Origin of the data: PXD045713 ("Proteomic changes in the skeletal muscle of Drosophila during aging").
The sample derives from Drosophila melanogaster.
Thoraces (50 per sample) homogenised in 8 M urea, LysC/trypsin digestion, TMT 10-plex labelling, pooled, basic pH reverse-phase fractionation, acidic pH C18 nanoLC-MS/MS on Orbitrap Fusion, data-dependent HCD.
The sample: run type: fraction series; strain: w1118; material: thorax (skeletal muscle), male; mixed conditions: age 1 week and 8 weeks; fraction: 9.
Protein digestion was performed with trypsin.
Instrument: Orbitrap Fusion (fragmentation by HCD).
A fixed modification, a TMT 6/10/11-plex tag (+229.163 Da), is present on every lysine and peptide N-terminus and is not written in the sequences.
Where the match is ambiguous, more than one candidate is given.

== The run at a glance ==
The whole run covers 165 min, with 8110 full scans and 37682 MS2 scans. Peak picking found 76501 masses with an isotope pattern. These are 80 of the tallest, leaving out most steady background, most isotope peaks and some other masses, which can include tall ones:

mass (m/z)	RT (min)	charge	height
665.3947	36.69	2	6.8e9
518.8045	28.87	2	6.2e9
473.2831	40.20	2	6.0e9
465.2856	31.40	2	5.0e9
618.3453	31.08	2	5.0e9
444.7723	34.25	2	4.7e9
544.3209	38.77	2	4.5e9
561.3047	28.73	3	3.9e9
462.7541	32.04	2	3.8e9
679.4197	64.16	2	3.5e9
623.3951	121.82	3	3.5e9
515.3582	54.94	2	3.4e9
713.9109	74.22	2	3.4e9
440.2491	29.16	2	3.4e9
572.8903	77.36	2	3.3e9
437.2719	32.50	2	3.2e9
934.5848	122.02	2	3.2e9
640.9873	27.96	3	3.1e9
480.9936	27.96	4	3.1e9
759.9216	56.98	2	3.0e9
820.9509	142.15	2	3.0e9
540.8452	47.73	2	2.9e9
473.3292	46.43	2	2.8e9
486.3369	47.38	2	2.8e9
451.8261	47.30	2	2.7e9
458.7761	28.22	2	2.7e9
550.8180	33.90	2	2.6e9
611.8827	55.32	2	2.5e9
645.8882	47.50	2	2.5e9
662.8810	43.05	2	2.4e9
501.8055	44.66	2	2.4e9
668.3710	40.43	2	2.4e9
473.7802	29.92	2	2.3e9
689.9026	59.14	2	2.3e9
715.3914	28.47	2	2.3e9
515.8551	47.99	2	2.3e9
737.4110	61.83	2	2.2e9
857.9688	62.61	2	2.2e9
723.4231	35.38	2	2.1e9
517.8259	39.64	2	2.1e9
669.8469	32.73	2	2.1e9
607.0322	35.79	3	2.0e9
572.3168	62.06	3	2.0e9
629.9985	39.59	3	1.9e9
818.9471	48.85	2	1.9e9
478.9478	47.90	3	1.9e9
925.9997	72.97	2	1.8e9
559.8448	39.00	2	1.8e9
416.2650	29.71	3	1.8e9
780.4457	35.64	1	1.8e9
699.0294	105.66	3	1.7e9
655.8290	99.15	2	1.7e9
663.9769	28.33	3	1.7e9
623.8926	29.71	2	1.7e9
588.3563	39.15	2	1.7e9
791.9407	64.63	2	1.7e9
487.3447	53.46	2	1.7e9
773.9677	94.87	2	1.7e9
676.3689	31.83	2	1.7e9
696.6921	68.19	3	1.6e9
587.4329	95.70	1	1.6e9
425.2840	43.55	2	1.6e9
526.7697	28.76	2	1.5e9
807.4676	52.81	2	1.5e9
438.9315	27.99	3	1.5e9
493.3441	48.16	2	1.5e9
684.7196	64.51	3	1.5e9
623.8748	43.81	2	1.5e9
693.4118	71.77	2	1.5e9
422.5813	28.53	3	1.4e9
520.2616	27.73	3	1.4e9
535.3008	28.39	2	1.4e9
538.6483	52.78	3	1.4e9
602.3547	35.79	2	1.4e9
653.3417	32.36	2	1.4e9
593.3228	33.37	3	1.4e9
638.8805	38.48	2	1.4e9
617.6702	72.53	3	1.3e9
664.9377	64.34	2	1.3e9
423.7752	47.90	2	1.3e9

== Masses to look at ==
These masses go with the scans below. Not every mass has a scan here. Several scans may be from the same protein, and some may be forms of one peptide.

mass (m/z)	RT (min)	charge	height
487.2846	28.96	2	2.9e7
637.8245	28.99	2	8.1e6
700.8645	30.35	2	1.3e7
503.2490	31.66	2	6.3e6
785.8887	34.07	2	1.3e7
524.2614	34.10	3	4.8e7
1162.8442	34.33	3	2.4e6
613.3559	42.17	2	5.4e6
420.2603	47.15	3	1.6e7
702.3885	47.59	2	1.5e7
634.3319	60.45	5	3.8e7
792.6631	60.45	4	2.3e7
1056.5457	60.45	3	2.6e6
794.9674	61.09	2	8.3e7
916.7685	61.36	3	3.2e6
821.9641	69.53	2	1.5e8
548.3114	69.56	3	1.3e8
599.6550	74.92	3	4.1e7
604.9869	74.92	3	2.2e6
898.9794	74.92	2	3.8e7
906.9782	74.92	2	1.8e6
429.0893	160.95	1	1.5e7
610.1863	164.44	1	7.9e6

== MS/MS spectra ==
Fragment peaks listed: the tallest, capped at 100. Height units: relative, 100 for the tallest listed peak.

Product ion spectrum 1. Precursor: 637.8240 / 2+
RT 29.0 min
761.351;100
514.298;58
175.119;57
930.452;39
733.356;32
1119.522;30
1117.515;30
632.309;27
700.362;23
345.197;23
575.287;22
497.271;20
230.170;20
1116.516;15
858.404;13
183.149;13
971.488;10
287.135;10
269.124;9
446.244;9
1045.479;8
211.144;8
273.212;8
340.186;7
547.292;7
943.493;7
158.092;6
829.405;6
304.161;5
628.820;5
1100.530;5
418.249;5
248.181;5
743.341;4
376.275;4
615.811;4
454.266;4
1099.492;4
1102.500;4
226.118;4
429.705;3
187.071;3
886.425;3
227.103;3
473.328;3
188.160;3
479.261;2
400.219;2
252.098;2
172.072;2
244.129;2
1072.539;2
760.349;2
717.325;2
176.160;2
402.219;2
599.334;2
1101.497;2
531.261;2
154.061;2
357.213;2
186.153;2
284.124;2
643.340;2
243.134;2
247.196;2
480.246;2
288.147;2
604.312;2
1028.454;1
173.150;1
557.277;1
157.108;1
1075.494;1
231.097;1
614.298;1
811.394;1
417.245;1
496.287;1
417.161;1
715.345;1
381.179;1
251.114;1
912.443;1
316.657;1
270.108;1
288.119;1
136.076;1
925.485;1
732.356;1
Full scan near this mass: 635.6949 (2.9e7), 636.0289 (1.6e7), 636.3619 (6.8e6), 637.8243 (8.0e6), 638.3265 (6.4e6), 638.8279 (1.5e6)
Fragment ions:
175.12 y1 +R
304.16 y2 +E
417.25 y3 +I
514.30 y4 +P
643.34 y5 +E
700.36 y6 +G
829.41 y7 +E
930.45 y8 +T
345.20 b1 +D
446.24 b2 +T
575.29 b3 +E
632.31 b4 +G
761.35 b5 +E
858.40 b6 +P
971.49 b7 +I
1100.53 b8 +E
157.11 y1-H2O
158.09 y1-NH3
287.14 y2-NH3
400.22 y3-NH3
496.29 y4-H2O
497.27 y4-NH3
811.39 y7-H2O
912.44 y8-H2O
557.28 b3-H2O
614.30 b4-H2O
743.34 b5-H2O
418.25 a2
547.29 a3
604.31 a4
733.36 a5
943.49 a7
1072.54 a8
628.82 precursor-H2O²⁺
183.15 int(PI-CO)
187.07 int(EG)
211.14 int(PI)
227.10 int(EP)
231.10 int(TE)
243.13 int(IE)
270.11 int(TEG-H2O)
284.12 int(GEP)
288.12 int(TEG)
340.19 int(EPI)
417.16 int(TEGE)
230.17 tag ion
Leading candidate: DTEGEPIER (very strong)
Source protein: Serrate RNA effector molecule homolog (Ars2, Q9V9K7)

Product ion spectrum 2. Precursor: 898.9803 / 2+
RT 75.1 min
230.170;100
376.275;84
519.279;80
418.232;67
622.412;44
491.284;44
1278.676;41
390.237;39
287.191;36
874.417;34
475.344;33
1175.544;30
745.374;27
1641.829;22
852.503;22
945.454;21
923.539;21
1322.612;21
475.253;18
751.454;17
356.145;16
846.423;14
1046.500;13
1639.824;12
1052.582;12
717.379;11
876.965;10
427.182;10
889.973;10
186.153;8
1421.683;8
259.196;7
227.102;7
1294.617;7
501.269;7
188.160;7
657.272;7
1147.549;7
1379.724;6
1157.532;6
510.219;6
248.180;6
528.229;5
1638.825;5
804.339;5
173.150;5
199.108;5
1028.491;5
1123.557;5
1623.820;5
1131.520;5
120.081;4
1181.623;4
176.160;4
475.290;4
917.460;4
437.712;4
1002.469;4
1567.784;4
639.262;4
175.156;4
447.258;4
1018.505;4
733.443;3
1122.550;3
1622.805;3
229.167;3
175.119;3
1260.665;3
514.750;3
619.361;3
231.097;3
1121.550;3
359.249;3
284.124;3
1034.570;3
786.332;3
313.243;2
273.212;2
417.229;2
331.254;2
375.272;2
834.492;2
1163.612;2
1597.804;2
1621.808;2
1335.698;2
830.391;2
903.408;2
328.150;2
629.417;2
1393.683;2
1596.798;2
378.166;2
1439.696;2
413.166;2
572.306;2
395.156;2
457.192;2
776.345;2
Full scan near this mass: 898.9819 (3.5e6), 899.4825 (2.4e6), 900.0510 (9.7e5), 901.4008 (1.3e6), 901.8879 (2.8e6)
Fragment ions:
376.28 y1 +K
475.34 y2 +V
622.41 y3 +F
751.45 y4 +E
852.50 y5 +T
923.54 y6 +A
1052.58 y7 +E
1181.62 y8 +E
1278.68 y9 +P
1379.72 y10 +T
287.19 b1 +G
418.23 b2 +M
519.28 b3 +T
745.37 b5 +PE
874.42 b6 +E
945.45 b7 +A
1046.50 b8 +T
1175.54 b9 +E
1322.61 b10 +F
1421.68 b11 +V
359.25 y1-NH3
733.44 y4-H2O
834.49 y5-H2O
1034.57 y7-H2O
1163.61 y8-H2O
1260.67 y9-H2O
501.27 b3-H2O
1028.49 b8-H2O
1157.53 b9-H2O
259.20 a1
390.24 a2
491.28 a3
717.38 a5
846.42 a6
917.46 a7
1018.51 a8
1147.55 a9
1294.62 a10
1393.68 a11
889.97 precursor-H2O²⁺
199.11 int(TP)
227.10 int(PE)
231.10 int(TE)
328.15 int(TPE)
356.15 int(PEE)
378.17 int(TEF)
427.18 int(PEEA)
457.19 int(TPEE)
528.23 int(PEEAT)
657.27 int(PEEATE)
120.08 F immonium
230.17 tag ion
Leading candidate: GMTPEEATEFVK (very strong)
Source protein: SD19268p (Dmel\CG8778, A1Z934)

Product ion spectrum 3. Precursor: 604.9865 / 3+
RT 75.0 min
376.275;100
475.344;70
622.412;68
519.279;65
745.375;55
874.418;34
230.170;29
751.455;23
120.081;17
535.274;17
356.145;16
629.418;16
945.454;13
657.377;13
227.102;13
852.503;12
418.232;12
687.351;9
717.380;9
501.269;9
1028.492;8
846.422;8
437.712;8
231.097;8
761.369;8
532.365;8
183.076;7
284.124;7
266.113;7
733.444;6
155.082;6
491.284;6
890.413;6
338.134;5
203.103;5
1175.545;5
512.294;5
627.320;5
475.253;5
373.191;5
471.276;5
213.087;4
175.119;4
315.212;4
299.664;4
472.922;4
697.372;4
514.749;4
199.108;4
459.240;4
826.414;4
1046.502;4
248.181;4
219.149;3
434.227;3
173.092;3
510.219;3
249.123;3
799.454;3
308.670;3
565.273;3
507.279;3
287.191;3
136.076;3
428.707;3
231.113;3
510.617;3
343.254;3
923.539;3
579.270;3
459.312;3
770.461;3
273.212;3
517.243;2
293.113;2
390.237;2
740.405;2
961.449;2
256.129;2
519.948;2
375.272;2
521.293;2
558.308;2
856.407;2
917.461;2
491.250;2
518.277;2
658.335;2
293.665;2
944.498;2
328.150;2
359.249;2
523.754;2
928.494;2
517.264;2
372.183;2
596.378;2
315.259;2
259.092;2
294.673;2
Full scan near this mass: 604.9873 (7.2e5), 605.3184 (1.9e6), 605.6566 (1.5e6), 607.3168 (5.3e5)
Relative to scan 2, this peptide measures about 15.99 Da heavier. The peaks in common include that scan's b1, y1, y2, y3, y4, y5 and y6. Shifted by that mass: scan 2's b2 to 434.23, b3 to 535.27, b5 to 761.37, b6 to 890.41, b7 to 961.45.
Fragment ions:
376.28 y1 +K
475.34 y2 +V
622.41 y3 +F
751.46 y4 +E
852.50 y5 +T
923.54 y6 +A
287.19 b1 +G
434.23 b2 +M[Oxidation]
535.27 b3 +T
761.37 b5 +PE
890.41 b6 +E
961.45 b7 +A
359.25 y1-NH3
733.44 y4-H2O
518.28 y7-NH3²⁺
471.28 b3-CH4SO
517.26 b3-H2O
697.37 b5-CH4SO
826.41 b6-CH4SO
507.28 a3
328.15 int(TPE)
338.13 int(PEE-H2O)
356.15 int(PEE)
120.08 F immonium
230.17 tag ion
Leading candidate: GM[Oxidation]TPEEATEFVK (very strong)
Source protein: SD19268p (Dmel\CG8778, A1Z934)

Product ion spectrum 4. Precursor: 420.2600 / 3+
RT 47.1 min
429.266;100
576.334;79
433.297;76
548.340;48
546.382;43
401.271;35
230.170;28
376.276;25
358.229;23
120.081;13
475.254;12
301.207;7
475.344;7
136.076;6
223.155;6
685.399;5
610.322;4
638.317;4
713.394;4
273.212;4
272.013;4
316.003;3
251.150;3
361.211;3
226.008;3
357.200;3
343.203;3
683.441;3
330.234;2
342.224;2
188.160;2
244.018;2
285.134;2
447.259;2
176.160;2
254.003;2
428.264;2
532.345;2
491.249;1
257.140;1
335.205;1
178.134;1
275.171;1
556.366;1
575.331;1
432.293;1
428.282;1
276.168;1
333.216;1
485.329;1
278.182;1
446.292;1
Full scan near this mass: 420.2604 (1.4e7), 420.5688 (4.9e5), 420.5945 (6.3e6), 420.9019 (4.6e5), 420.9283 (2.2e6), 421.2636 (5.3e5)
Fragment ions:
376.28 y1 +K
433.30 y2 +G
546.38 y3 +L
683.44 y4 +H
342.22 y4²⁺
301.21 b1 +A
358.23 b2 +G
429.27 b3 +A
576.33 b4 +F
713.39 b5 +H
357.20 b5²⁺
273.21 a1
330.23 a2
401.27 a3
548.34 a4
685.40 a5
223.16 int(HL-CO)
251.15 int(HL)
257.14 int(FH-CO)
285.13 int(FH)
120.08 F immonium
230.17 tag ion
Leading candidate: AGAFHLGK (very strong)
Source protein: NADH dehydrogenase [ubiquinone] 1 alpha subcomplex subunit 8 (CG3683-RA, B3DML8)

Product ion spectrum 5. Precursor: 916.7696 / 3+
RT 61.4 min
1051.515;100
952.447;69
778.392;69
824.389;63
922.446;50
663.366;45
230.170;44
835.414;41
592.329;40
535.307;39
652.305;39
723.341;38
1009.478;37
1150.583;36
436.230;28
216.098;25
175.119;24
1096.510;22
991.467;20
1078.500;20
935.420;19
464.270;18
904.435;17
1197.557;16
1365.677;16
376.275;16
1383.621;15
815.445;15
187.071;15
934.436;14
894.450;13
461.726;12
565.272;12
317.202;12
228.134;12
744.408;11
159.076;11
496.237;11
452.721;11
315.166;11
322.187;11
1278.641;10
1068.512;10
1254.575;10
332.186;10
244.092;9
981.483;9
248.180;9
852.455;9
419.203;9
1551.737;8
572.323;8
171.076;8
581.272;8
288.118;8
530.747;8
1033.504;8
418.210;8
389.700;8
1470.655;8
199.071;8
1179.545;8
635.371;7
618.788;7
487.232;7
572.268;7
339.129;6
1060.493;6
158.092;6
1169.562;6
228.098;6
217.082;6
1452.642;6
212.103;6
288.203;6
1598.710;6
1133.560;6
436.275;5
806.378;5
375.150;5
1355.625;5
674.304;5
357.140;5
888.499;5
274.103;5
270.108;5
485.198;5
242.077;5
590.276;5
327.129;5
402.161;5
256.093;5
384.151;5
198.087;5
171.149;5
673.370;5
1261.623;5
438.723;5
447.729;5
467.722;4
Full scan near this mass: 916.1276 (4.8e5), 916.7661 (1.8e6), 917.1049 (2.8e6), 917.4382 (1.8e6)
Fragment ions:
175.12 y1 +R
322.19 y2 +F
436.23 y3 +N
565.27 y4 +E
652.31 y5 +S
723.34 y6 +A
824.39 y7 +T
952.45 y8 +Q
1051.52 y9 +V
1150.58 y10 +V
1278.64 y11 +Q
1365.68 y12 +S
1551.74 y14 +GE
317.20 b1 +S
464.27 b2 +F
535.31 b3 +A
592.33 b4 +G
663.37 b5 +A
778.39 b6 +D
835.41 b7 +G
922.45 b8 +S
1009.48 b9 +S
1096.51 b10 +S
1197.56 b11 +T
1254.58 b12 +G
1383.62 b13 +E
1470.66 b14 +S
1598.71 b15 +Q
158.09 y1-NH3
419.20 y3-NH3
806.38 y7-H2O
934.44 y8-H2O
935.42 y8-NH3
467.72 y8-H2O²⁺
1033.50 y9-H2O
1133.56 y10-NH3
1261.62 y11-NH3
904.44 b8-H2O
991.47 b9-H2O
1078.50 b10-H2O
1179.55 b11-H2O
1452.64 b14-H2O
436.28 a2
635.37 a5
894.45 a8
981.48 a9
1068.51 a10
1169.56 a11
1355.63 a13
159.08 int(TG)
187.07 int(AD)
198.09 int(SQ-H2O)
199.07 int(ES-H2O)
216.10 int(SQ)
217.08 int(ES)
228.13 int(QV)
244.09 int(EN)
256.09 int(GES-H2O)
270.11 int(TGE-H2O)
274.10 int(GES)
288.12 int(TGE)
315.17 int(SQV)
375.15 int(STGE)
402.16 int(GESQ)
230.17 tag ion
Leading candidate: SFAGADGSSSTGESQVVQTASENFR (very strong)
Source protein: UBX domain-containing protein 4 (anon-WO0172774.24, Q9Y114)

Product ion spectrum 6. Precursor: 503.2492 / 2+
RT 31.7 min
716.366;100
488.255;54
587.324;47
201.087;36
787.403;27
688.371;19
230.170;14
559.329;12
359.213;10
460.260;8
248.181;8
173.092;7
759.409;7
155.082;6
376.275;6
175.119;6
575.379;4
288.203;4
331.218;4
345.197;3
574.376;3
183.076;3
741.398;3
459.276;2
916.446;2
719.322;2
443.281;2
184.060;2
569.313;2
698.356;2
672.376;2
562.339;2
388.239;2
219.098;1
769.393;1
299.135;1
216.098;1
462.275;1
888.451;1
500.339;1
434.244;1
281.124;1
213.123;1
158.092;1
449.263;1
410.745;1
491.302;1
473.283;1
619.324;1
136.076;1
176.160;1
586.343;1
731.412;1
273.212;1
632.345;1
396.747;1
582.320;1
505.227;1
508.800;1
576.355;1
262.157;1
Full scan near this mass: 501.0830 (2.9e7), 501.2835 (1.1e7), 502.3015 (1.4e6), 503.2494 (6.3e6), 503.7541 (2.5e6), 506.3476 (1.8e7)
Fragment ions:
219.10 y2 +EA
359.21 b1 +E
488.26 b2 +E
587.32 b3 +V
716.37 b4 +E
787.40 b5 +A
916.45 b6 +E
201.09 y2-H2O
569.31 b3-H2O
698.36 b4-H2O
769.39 b5-H2O
331.22 a1
460.26 a2
559.33 a3
688.37 a4
759.41 a5
888.45 a6
230.17 tag ion
Leading candidate: EEVEAEA (strong)
Source protein: dihydropyrimidinase (CRMP, Q8IPQ2)

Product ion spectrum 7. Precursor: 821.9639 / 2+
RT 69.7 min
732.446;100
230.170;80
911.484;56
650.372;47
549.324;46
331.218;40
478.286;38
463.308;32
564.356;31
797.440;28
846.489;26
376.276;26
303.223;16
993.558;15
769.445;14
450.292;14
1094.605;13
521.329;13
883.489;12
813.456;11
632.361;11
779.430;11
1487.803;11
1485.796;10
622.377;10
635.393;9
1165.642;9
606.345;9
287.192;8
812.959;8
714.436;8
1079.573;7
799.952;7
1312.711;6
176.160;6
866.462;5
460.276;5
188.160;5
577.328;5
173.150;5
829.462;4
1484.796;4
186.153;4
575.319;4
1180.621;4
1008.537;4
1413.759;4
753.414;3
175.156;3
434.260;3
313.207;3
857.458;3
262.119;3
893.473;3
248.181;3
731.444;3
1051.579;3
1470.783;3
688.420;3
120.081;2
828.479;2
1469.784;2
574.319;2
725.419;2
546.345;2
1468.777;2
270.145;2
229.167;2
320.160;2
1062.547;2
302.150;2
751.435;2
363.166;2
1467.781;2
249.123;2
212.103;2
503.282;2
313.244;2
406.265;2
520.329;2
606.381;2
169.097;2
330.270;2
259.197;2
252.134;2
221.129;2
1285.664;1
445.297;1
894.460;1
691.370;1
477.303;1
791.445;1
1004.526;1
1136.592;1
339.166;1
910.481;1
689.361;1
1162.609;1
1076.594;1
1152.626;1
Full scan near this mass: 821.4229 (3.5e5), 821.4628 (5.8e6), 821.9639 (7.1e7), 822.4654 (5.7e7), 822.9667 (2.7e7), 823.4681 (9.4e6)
Fragment ions:
376.28 y1 +K
463.31 y2 +S
564.36 y3 +T
635.39 y4 +A
732.45 y5 +P
846.49 y6 +N
993.56 y7 +F
1094.61 y8 +T
1165.64 y9 +A
1312.71 y10 +F
331.22 b1 +T
478.29 b2 +F
549.32 b3 +A
650.37 b4 +T
797.44 b5 +F
911.48 b6 +N
1008.54 b7 +P
1079.57 b8 +A
1180.62 b9 +T
445.30 y2-H2O
546.35 y3-H2O
714.44 y5-H2O
828.48 y6-H2O
829.46 y6-NH3
1076.59 y8-H2O
574.32 y9-H2O²⁺
460.28 b2-H2O
632.36 b4-H2O
779.43 b5-H2O
893.47 b6-H2O
894.46 b6-NH3
1062.55 b8-NH3
1162.61 b9-H2O
303.22 a1
450.29 a2
521.33 a3
622.38 a4
769.45 a5
883.49 a6
1051.58 a8
1152.63 a9
812.96 precursor-H2O²⁺
813.46 precursor-NH3²⁺
169.10 int(PA)
212.10 int(NP)
221.13 int(TF-CO)
249.12 int(TF)
252.13 int(PAT-H2O)
262.12 int(FN)
270.15 int(PAT)
302.15 int(FAT-H2O)
320.16 int(FAT)
363.17 int(TFN)
120.08 F immonium
230.17 tag ion
Leading candidate: TFATFNPATSK (very strong)
Source protein: Uncharacterized protein, isoform B (CT19744, A0A0B4K6I6)

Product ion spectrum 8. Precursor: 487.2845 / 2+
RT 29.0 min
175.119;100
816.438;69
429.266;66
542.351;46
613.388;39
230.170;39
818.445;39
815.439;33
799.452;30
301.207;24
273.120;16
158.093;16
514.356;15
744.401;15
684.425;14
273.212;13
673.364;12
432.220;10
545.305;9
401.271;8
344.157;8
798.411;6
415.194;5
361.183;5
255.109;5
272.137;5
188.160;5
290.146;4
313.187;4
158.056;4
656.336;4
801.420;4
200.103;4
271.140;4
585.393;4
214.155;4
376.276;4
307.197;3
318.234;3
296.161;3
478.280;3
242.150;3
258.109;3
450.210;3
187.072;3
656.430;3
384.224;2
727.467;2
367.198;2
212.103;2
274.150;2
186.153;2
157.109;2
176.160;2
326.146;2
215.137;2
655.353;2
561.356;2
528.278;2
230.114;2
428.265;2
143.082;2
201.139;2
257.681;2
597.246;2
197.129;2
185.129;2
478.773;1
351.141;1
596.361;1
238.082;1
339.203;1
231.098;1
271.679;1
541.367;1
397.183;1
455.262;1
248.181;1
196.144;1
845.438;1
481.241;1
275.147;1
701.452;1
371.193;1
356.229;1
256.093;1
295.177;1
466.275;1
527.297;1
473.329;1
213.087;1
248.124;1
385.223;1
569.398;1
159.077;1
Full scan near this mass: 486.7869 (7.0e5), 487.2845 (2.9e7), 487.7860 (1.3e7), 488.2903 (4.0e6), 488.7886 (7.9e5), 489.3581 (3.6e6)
Fragment ions:
175.12 y1 +R
290.15 y2 +D
361.18 y3 +A
432.22 y4 +A
545.31 y5 +I
673.36 y6 +Q
301.21 b1 +A
429.27 b2 +Q
542.35 b3 +I
613.39 b4 +A
684.43 b5 +A
799.45 b6 +D
157.11 y1-H2O
158.09 y1-NH3
272.14 y2-H2O
273.12 y2-NH3
344.16 y3-NH3
415.19 y4-NH3
527.30 y5-H2O
528.28 y5-NH3
655.35 y6-H2O
656.34 y6-NH3
596.36 b4-NH3
273.21 a1
401.27 a2
514.36 a3
585.39 a4
656.43 a5
478.28 precursor-H2O²⁺
478.77 precursor-NH3²⁺
143.08 int(AA)
159.08 int(AD-CO)
185.13 int(IA)
187.07 int(AD)
214.16 int(QI-CO)
242.15 int(QI)
258.11 int(AAD)
313.19 int(QIA)
371.19 int(IAAD)
384.22 int(QIAA)
230.17 tag ion
Leading candidate: AQIAADR (very strong)
Source protein: UBX domain-containing protein 4 (anon-WO0172774.24, Q9Y114)

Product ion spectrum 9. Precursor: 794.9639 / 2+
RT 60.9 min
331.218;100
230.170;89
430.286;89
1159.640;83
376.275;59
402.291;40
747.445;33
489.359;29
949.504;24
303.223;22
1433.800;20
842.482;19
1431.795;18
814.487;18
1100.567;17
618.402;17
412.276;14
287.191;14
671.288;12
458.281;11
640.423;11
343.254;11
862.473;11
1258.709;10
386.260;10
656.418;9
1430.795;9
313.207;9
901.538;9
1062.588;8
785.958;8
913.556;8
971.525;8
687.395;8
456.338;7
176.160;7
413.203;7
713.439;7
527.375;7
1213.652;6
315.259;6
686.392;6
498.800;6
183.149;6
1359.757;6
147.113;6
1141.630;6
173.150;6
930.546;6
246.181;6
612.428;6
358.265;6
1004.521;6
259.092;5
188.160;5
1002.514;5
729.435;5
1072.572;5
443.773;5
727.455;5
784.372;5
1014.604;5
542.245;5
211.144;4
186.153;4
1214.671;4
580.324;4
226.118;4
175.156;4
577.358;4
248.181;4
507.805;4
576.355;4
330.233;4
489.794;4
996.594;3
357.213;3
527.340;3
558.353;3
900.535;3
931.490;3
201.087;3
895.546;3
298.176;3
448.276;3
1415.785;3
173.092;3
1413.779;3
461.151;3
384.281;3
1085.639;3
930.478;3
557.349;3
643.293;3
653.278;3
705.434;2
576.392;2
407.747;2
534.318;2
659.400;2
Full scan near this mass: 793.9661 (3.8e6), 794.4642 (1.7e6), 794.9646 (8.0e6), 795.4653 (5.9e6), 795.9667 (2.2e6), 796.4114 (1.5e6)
Fragment ions:
376.28 y1 +K
489.36 y2 +I
618.40 y3 +E
747.45 y4 +E
862.47 y5 +D
949.50 y6 +S
1062.59 y7 +L
1159.64 y8 +P
580.32 y8²⁺
1258.71 y9 +V
331.22 b1 +T
430.29 b2 +V
527.34 b3 +P
640.42 b4 +L
727.46 b5 +S
842.48 b6 +D
971.53 b7 +E
1100.57 b8 +E
1213.65 b9 +I
358.27 y1-H2O
729.44 y4-H2O
931.49 y6-H2O
1141.63 y8-H2O
412.28 b2-H2O
303.22 a1
402.29 a2
612.43 a4
814.49 a6
1072.57 a8
785.96 precursor-H2O²⁺
183.15 int(PL-CO)
211.14 int(PL)
259.09 int(EE)
298.18 int(PLS)
413.20 int(PLSD)
461.15 int(SDEE)
542.25 int(PLSDE)
671.29 int(PLSDEE)
230.17 tag ion
Leading candidate: TVPLSDEEIK (very strong)
Source protein: Serrate RNA effector molecule homolog (Ars2, Q9V9K7)

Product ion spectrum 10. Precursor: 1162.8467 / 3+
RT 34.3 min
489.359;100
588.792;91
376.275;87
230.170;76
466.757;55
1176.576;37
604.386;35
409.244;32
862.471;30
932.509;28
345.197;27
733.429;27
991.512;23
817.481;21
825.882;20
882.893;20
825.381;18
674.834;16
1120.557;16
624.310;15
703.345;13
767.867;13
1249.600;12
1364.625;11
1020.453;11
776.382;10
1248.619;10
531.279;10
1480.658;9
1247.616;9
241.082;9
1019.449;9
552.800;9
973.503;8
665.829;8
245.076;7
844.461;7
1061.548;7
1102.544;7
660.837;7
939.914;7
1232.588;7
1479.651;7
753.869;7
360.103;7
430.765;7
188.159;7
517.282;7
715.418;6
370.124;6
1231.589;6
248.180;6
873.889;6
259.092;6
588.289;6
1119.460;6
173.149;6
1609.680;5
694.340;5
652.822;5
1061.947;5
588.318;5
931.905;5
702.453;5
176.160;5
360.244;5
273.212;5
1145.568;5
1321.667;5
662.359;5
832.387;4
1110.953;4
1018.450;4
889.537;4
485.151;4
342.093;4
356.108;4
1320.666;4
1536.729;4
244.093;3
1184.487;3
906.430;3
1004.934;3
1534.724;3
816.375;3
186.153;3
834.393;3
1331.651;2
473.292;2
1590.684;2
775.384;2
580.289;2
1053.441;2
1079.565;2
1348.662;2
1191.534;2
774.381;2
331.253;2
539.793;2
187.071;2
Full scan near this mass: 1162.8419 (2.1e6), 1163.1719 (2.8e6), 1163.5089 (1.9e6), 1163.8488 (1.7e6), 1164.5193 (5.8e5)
Fragment ions:
376.28 y1 +K
489.36 y2 +I
604.39 y3 +D
733.43 y4 +E
862.47 y5 +E
991.51 y6 +E
1120.56 y7 +E
1249.60 y8 +E
1364.63 y9 +D
1479.65 y10 +D
345.20 b1 +D
702.45 b2 +K
817.48 b3 +D
409.24 b3²⁺
932.51 b4 +D
466.76 b4²⁺
1061.55 b5 +E
531.28 b5²⁺
1176.58 b6 +D
588.79 b6²⁺
1247.62 b7 +A
624.31 b7²⁺
1348.66 b8 +T
674.83 b8²⁺
703.35 b9²⁺ +G
1534.72 b10 +E
767.87 b10²⁺
825.38 b11²⁺ +D
882.89 b12²⁺ +D
939.91 b13²⁺ +N
1061.95 b15²⁺ +ED
1119.46 b16²⁺ +D
715.42 y4-H2O
844.46 y5-H2O
973.50 y6-H2O
1102.54 y7-H2O
1231.59 y8-H2O
1590.68 y11-H2O
665.83 b8-H2O²⁺
694.34 b9-H2O²⁺
816.38 b11-H2O²⁺
873.89 b12-H2O²⁺
1053.44 b15-NH3²⁺
1110.95 b16-NH3²⁺
1320.67 a8
187.07 int(DA)
241.08 int(EE-H2O)
244.09 int(NE)
245.08 int(DE)
259.09 int(EE)
342.09 int(DDE-H2O)
360.10 int(DDE)
473.29 int(KD)
588.32 int(KDD)
230.17 tag ion
825.88 b11²⁺ isotope
1232.59 y8-H2O isotope
1248.62 b7 isotope
1321.67 a8 isotope
1480.66 y10 isotope
Leading candidate: DKDDEDATGEDDNEDDEEEEEDIK (very strong)
Source protein: Hulk, isoform M (hlk, A0A0B4K7H1)

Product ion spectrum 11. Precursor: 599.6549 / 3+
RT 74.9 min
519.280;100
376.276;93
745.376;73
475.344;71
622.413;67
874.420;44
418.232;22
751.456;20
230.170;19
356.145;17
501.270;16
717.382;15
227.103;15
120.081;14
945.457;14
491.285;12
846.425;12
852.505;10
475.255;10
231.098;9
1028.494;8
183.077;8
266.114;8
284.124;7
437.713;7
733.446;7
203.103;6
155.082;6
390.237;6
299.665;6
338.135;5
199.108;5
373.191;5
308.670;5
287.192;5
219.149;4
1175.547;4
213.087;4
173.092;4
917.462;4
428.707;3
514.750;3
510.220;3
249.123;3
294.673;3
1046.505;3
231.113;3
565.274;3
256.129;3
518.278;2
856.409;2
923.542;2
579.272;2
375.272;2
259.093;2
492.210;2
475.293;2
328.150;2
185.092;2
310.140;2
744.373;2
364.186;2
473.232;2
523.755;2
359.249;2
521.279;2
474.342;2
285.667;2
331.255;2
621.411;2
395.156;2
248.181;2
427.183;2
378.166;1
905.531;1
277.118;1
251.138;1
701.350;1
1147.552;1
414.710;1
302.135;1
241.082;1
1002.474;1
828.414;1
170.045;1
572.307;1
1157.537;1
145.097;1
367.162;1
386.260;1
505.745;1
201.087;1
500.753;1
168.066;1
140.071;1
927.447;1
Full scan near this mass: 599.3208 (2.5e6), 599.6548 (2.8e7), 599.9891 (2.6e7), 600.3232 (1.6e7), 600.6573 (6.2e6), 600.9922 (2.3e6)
The same neutral mass as scan 2, at another charge and at about the same time. Recurring here: that scan's b8, b9, y1, y2, y3, y4, y5 and y6.
Fragment ions:
376.28 y1 +K
475.34 y2 +V
622.41 y3 +F
751.46 y4 +E
852.51 y5 +T
923.54 y6 +A
287.19 b1 +G
418.23 b2 +M
519.28 b3 +T
745.38 b5 +PE
874.42 b6 +E
945.46 b7 +A
1046.51 b8 +T
1175.55 b9 +E
359.25 y1-NH3
733.45 y4-H2O
905.53 y6-H2O
518.28 y7-NH3²⁺
501.27 b3-H2O
856.41 b6-H2O
927.45 b7-H2O
1028.49 b8-H2O
1157.54 b9-H2O
390.24 a2
491.29 a3
717.38 a5
846.43 a6
917.46 a7
1147.55 a9
145.10 int(AT-CO)
155.08 int(AT-H2O)
173.09 int(AT)
183.08 int(EA-H2O)
199.11 int(TP)
201.09 int(EA)
203.10 int(TE-CO)
213.09 int(TE-H2O)
227.10 int(PE)
231.10 int(TE)
241.08 int(EE-H2O)
249.12 int(EF-CO)
259.09 int(EE)
277.12 int(EF)
284.12 int(EAT-H2O)
302.14 int(EAT)
310.14 int(TPE-H2O)
328.15 int(TPE)
338.14 int(PEE-H2O)
356.15 int(PEE)
378.17 int(TEF)
427.18 int(PEEA)
120.08 F immonium
230.17 tag ion
Leading candidate: GMTPEEATEFVK (very strong)
Source protein: SD19268p (Dmel\CG8778, A1Z934)

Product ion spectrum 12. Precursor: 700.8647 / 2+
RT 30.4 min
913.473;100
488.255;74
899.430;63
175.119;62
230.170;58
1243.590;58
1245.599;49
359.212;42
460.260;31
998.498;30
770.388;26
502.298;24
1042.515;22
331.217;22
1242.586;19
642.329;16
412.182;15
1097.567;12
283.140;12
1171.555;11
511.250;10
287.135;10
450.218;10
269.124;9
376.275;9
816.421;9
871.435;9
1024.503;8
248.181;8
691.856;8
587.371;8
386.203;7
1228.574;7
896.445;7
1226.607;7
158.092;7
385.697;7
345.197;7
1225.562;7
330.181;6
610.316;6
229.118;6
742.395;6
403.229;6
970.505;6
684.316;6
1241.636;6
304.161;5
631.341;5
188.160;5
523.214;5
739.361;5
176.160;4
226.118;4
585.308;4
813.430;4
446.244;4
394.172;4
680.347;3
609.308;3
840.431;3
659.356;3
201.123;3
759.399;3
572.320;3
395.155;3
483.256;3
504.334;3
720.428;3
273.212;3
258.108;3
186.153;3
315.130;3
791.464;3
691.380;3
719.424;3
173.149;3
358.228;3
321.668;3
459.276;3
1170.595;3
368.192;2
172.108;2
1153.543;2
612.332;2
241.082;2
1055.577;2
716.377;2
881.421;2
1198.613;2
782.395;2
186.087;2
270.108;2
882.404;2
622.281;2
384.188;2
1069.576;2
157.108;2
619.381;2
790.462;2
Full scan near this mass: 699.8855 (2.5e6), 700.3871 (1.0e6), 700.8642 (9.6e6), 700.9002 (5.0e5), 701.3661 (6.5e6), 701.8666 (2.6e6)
Fragment ions:
175.12 y1 +R
304.16 y2 +E
403.23 y3 +V
502.30 y4 +V
631.34 y5 +E
759.40 y6 +Q
816.42 y7 +G
913.47 y8 +P
1042.52 y9 +E
359.21 b1 +E
488.26 b2 +E
585.31 b3 +P
642.33 b4 +G
770.39 b5 +Q
899.43 b6 +E
998.50 b7 +V
1097.57 b8 +V
1226.61 b9 +E
157.11 y1-H2O
158.09 y1-NH3
287.14 y2-NH3
386.20 y3-NH3
896.45 y8-NH3
1024.50 y9-H2O
881.42 b6-H2O
882.40 b6-NH3
331.22 a1
460.26 a2
742.40 a5
871.44 a6
970.51 a7
1069.58 a8
1198.61 a9
691.86 precursor-H2O²⁺
186.09 int(GQ)
201.12 int(EV-CO)
229.12 int(EV)
258.11 int(QE)
283.14 int(PGQ)
315.13 int(GQE)
412.18 int(EPGQ)
511.25 int(PGQEV)
610.32 int(PGQEVV)
230.17 tag ion
Leading candidate: EEPGQEVVER (very strong)
Source protein: Fatty acyl-CoA reductase (CG32919, Q9VG87)

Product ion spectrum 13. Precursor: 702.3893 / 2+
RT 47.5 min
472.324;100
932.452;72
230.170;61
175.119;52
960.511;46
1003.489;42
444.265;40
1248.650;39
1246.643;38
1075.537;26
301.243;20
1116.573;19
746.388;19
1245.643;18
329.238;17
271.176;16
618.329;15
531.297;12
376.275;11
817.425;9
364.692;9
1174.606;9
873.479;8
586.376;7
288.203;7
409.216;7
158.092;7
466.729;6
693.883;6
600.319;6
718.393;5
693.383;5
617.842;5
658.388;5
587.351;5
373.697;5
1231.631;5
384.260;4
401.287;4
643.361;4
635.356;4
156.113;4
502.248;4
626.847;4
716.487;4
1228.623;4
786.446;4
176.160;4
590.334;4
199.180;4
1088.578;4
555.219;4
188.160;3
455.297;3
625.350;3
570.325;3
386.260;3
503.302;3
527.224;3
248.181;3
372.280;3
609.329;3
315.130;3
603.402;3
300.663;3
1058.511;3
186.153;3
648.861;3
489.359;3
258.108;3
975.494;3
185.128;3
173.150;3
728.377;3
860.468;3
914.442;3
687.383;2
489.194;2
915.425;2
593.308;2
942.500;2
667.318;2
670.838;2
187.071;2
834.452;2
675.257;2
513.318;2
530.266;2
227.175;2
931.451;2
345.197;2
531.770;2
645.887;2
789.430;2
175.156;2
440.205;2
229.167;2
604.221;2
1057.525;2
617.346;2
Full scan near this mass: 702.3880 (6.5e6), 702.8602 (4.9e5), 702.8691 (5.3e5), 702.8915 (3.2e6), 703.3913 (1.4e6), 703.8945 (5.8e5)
Fragment ions:
175.12 y1 +R
288.20 y2 +I
401.29 y3 +L
472.32 y4 +A
587.35 y5 +D
658.39 y6 +A
786.45 y7 +Q
873.48 y8 +S
960.51 y9 +S
1075.54 y10 +D
329.24 b1 +V
444.27 b2 +D
531.30 b3 +S
618.33 b4 +S
746.39 b5 +Q
817.43 b6 +A
932.45 b7 +D
1003.49 b8 +A
1116.57 b9 +L
158.09 y1-NH3
271.18 y2-NH3
384.26 y3-NH3
455.30 y4-NH3
570.33 y5-NH3
942.50 y9-H2O
1057.53 y10-H2O
1058.51 y10-NH3
600.32 b4-H2O
728.38 b5-H2O
914.44 b7-H2O
915.43 b7-NH3
301.24 a1
503.30 a3
590.33 a4
718.39 a5
789.43 a6
975.49 a8
1088.58 a9
693.38 precursor-H2O²⁺
185.13 int(AL)
187.07 int(AD)
199.18 int(LI-CO)
227.18 int(LI)
258.11 int(ADA)
315.13 int(QAD)
230.17 tag ion
693.88 precursor-H2O²⁺ isotope
Leading candidate: VDSSQADALIR (very strong)
Source protein: Serrate RNA effector molecule homolog (Ars2, Q9V9K7)

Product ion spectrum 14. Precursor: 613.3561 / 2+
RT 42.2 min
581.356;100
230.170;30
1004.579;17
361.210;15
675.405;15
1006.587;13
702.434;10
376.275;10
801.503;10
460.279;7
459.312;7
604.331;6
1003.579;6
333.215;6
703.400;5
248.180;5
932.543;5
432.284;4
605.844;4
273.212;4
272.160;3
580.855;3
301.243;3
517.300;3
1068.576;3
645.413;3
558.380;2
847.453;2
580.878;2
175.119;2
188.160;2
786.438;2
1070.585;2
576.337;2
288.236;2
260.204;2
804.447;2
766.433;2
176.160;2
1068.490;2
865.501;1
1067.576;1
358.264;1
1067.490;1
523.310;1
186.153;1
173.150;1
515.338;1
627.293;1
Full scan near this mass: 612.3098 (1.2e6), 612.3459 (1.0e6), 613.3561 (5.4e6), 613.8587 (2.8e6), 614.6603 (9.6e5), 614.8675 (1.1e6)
Fragment ions:
376.28 y1 +K
523.31 y2 +M[Oxidation]
766.43 y5 +GSV
865.50 y6 +V
361.21 b1 +M
460.28 b2 +V
517.30 b3 +G
604.33 b4 +S
703.40 b5 +V
358.26 y1-H2O
459.31 y2-CH4SO
558.38 y3-CH4SO
645.41 y4-CH4SO
702.43 y5-CH4SO
801.50 y6-CH4SO
786.44 b6-CH4SO
333.22 a1
432.28 a2
576.34 a4
675.41 a5
581.36 precursor-CH4SO²⁺
230.17 tag ion
Leading candidate: MVGSVM[Oxidation]K (very strong)
Source protein: Neurocalcin homolog (Nca, P42325)

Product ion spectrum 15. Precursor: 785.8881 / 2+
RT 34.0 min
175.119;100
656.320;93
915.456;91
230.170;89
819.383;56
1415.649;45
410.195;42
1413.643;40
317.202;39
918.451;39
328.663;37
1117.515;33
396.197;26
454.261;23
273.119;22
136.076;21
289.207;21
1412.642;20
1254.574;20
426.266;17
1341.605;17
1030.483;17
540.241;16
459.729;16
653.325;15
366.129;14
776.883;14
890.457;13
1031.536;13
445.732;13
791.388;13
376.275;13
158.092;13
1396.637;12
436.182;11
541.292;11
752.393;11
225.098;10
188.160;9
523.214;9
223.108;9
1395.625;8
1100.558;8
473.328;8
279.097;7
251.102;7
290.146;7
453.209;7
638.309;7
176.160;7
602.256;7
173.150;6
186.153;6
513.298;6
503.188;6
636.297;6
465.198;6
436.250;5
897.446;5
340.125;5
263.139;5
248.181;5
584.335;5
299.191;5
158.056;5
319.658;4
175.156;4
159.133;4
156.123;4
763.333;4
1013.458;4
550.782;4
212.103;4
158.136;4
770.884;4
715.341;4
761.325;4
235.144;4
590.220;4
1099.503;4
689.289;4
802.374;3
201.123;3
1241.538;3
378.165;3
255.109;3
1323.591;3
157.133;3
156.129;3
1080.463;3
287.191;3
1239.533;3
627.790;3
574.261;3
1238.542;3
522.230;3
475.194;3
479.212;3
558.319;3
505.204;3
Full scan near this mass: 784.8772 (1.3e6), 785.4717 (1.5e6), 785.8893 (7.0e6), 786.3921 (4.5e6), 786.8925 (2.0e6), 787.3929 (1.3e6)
Fragment ions:
175.12 y1 +R
290.15 y2 +D
453.21 y3 +Y
540.24 y4 +S
653.33 y5 +L
752.39 y6 +V
915.46 y7 +Y
1030.48 y8 +D
1117.52 y9 +S
1254.57 y10 +H
627.79 y10²⁺
317.20 b1 +S
454.26 b2 +H
541.29 b3 +S
656.32 b4 +D
819.38 b5 +Y
410.20 b5²⁺
918.45 b6 +V
459.73 b6²⁺
1031.54 b7 +L
158.09 y1-NH3
273.12 y2-NH3
436.18 y3-NH3
522.23 y4-H2O
523.21 y4-NH3
636.30 y5-NH3
897.45 y7-H2O
1013.46 y8-NH3
1099.50 y9-H2O
436.25 b2-H2O
638.31 b4-H2O
1100.56 b8-H2O
550.78 b8-H2O²⁺
289.21 a1
426.27 a2
513.30 a3
791.39 a5
890.46 a6
776.88 precursor-H2O²⁺
201.12 int(LS)
223.11 int(SY-CO)
225.10 int(HS)
235.14 int(YV-CO)
251.10 int(SY)
263.14 int(YV)
279.10 int(DY)
340.13 int(HSD)
366.13 int(SDY)
378.17 int(DYV)
465.20 int(SDYV)
479.21 int(LSYD)
503.19 int(HSDY)
136.08 Y immonium
230.17 tag ion
Leading candidate: SHSDYVLSYDR (very strong)
Source protein: Endonuclease (EndoG, Q7JXB9)

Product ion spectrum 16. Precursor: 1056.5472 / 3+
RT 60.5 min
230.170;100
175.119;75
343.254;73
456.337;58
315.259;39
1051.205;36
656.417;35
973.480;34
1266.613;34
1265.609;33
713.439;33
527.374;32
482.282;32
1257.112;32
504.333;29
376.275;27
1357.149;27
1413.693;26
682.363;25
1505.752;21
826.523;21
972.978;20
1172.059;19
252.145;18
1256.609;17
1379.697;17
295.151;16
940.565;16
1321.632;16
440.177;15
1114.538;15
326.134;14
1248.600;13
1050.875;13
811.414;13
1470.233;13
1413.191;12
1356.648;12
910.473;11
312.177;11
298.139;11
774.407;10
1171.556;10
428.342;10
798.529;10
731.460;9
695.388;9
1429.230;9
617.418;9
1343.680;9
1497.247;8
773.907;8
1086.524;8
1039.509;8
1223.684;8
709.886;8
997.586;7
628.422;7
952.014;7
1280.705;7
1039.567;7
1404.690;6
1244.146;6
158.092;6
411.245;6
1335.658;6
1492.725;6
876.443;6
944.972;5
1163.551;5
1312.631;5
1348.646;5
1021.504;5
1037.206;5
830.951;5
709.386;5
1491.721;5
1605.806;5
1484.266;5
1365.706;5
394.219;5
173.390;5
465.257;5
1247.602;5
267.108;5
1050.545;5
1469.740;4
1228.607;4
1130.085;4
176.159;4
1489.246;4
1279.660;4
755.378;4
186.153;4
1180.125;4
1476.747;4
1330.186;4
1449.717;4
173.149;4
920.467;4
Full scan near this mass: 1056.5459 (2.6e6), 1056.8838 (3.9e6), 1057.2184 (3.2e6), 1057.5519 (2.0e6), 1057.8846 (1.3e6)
Fragment ions:
175.12 y1 +R
312.18 y2 +H
411.25 y3 +V
482.28 y4 +A
682.36 y6 +AE
910.47 y8 +VE
1039.51 y9 +E
1265.61 y11 +PE
972.98 y17²⁺
1114.54 y20²⁺ +GPE
1171.56 y21²⁺ +N
1256.61 y23²⁺ +GI
1356.65 y25²⁺ +AE
1413.19 y26²⁺ +L
343.25 b1 +L
456.34 b2 +L
527.37 b3 +A
656.42 b4 +E
713.44 b5 +G
826.52 b6 +I
940.57 b7 +N
997.59 b8 +G
1223.68 b10 +PE
1280.71 b11 +G
709.39 b12²⁺ +H
773.91 b13²⁺ +E
952.01 b16²⁺ +LSR
1343.68 b23²⁺
1497.25 b26²⁺ +AVH
158.09 y1-NH3
295.15 y2-NH3
394.22 y3-NH3
465.26 y4-NH3
1021.50 y9-H2O
1247.60 y11-H2O
1404.69 y12-NH3
1491.72 y13-NH3
315.26 a1
428.34 a2
628.42 a4
798.53 a6
1050.55 precursor-H2O³⁺
1050.88 precursor-NH3³⁺
267.11 int(HE)
230.17 tag ion
709.89 b12²⁺ isotope
774.41 b13²⁺ isotope
973.48 y17²⁺ isotope
1051.21 precursor-NH3³⁺ isotope
1172.06 y21²⁺ isotope
1257.11 y23²⁺ isotope
1266.61 y11 isotope
1357.15 y25²⁺ isotope
1413.69 y26²⁺ isotope
1492.73 y13-NH3 isotope
Leading candidate: LLAEGINGPEGHELSRPEEVEAEAVHR (very strong)
Source protein: dihydropyrimidinase (CRMP, Q8IPQ2)

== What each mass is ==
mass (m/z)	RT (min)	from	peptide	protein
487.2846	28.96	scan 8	AQIAADR	UBX domain-containing protein 4 (Q9Y114)
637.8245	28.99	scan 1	DTEGEPIER	Ars2
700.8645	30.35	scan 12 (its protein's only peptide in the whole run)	EEPGQEVVER	Fatty acyl-CoA reductase (Q9VG87) (rests on one peptide)
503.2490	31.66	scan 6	EEVEAEA	CRMP
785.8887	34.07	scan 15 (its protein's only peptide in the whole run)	SHSDYVLSYDR	EndoG (rests on one peptide)
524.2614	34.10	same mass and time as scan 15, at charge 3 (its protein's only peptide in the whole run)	SHSDYVLSYDR	EndoG (rests on one peptide)
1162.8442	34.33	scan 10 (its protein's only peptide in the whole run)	DKDDEDATGEDDNEDDEEEEEDIK	hlk (rests on one peptide)
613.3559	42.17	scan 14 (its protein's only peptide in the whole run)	MVGSVM[Oxidation]K	Nca (rests on one peptide)
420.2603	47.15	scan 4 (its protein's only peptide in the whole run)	AGAFHLGK	NADH dehydrogenase [ubiquinone] 1 alpha subcomplex subunit 8 (B3DML8) (rests on one peptide)
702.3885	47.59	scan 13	VDSSQADALIR	Ars2
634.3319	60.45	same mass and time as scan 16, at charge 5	LLAEGINGPEGHELSRPEEVEAEAVHR	CRMP
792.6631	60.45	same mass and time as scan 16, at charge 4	LLAEGINGPEGHELSRPEEVEAEAVHR	CRMP
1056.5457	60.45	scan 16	LLAEGINGPEGHELSRPEEVEAEAVHR	CRMP
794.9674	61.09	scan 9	TVPLSDEEIK	Ars2
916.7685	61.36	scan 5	SFAGADGSSSTGESQVVQTASENFR	UBX domain-containing protein 4 (Q9Y114)
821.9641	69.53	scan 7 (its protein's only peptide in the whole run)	TFATFNPATSK	Uncharacterized protein, isoform B (A0A0B4K6I6) (rests on one peptide)
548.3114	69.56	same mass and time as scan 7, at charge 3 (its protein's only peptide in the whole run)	TFATFNPATSK	Uncharacterized protein, isoform B (A0A0B4K6I6) (rests on one peptide)
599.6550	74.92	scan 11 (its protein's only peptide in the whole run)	GMTPEEATEFVK	SD19268p (A1Z934) (rests on one peptide)
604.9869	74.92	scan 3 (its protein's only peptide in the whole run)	GM[Oxidation]TPEEATEFVK	SD19268p (A1Z934) (rests on one peptide)
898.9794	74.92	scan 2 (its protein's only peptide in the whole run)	GMTPEEATEFVK	SD19268p (A1Z934) (rests on one peptide)
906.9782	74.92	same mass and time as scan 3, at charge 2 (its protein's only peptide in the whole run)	GM[Oxidation]TPEEATEFVK	SD19268p (A1Z934) (rests on one peptide)
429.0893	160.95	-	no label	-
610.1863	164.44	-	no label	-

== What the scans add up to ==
- Scans 1, 9 and 13: 3 peptides of Serrate RNA effector molecule homolog (Ars2, Q9V9K7). These scans cover residues 244-254, 693-701 and 776-785 of its 943 residues.
- Scans 5 and 8: 2 peptides of UBX domain-containing protein 4 (anon-WO0172774.24, Q9Y114). These scans cover residues 140-164 and 355-361 of its 656 residues.
- Scans 6 and 16: 2 peptides of dihydropyrimidinase (CRMP, Q8IPQ2). These scans cover residues 219-245 of its 594 residues.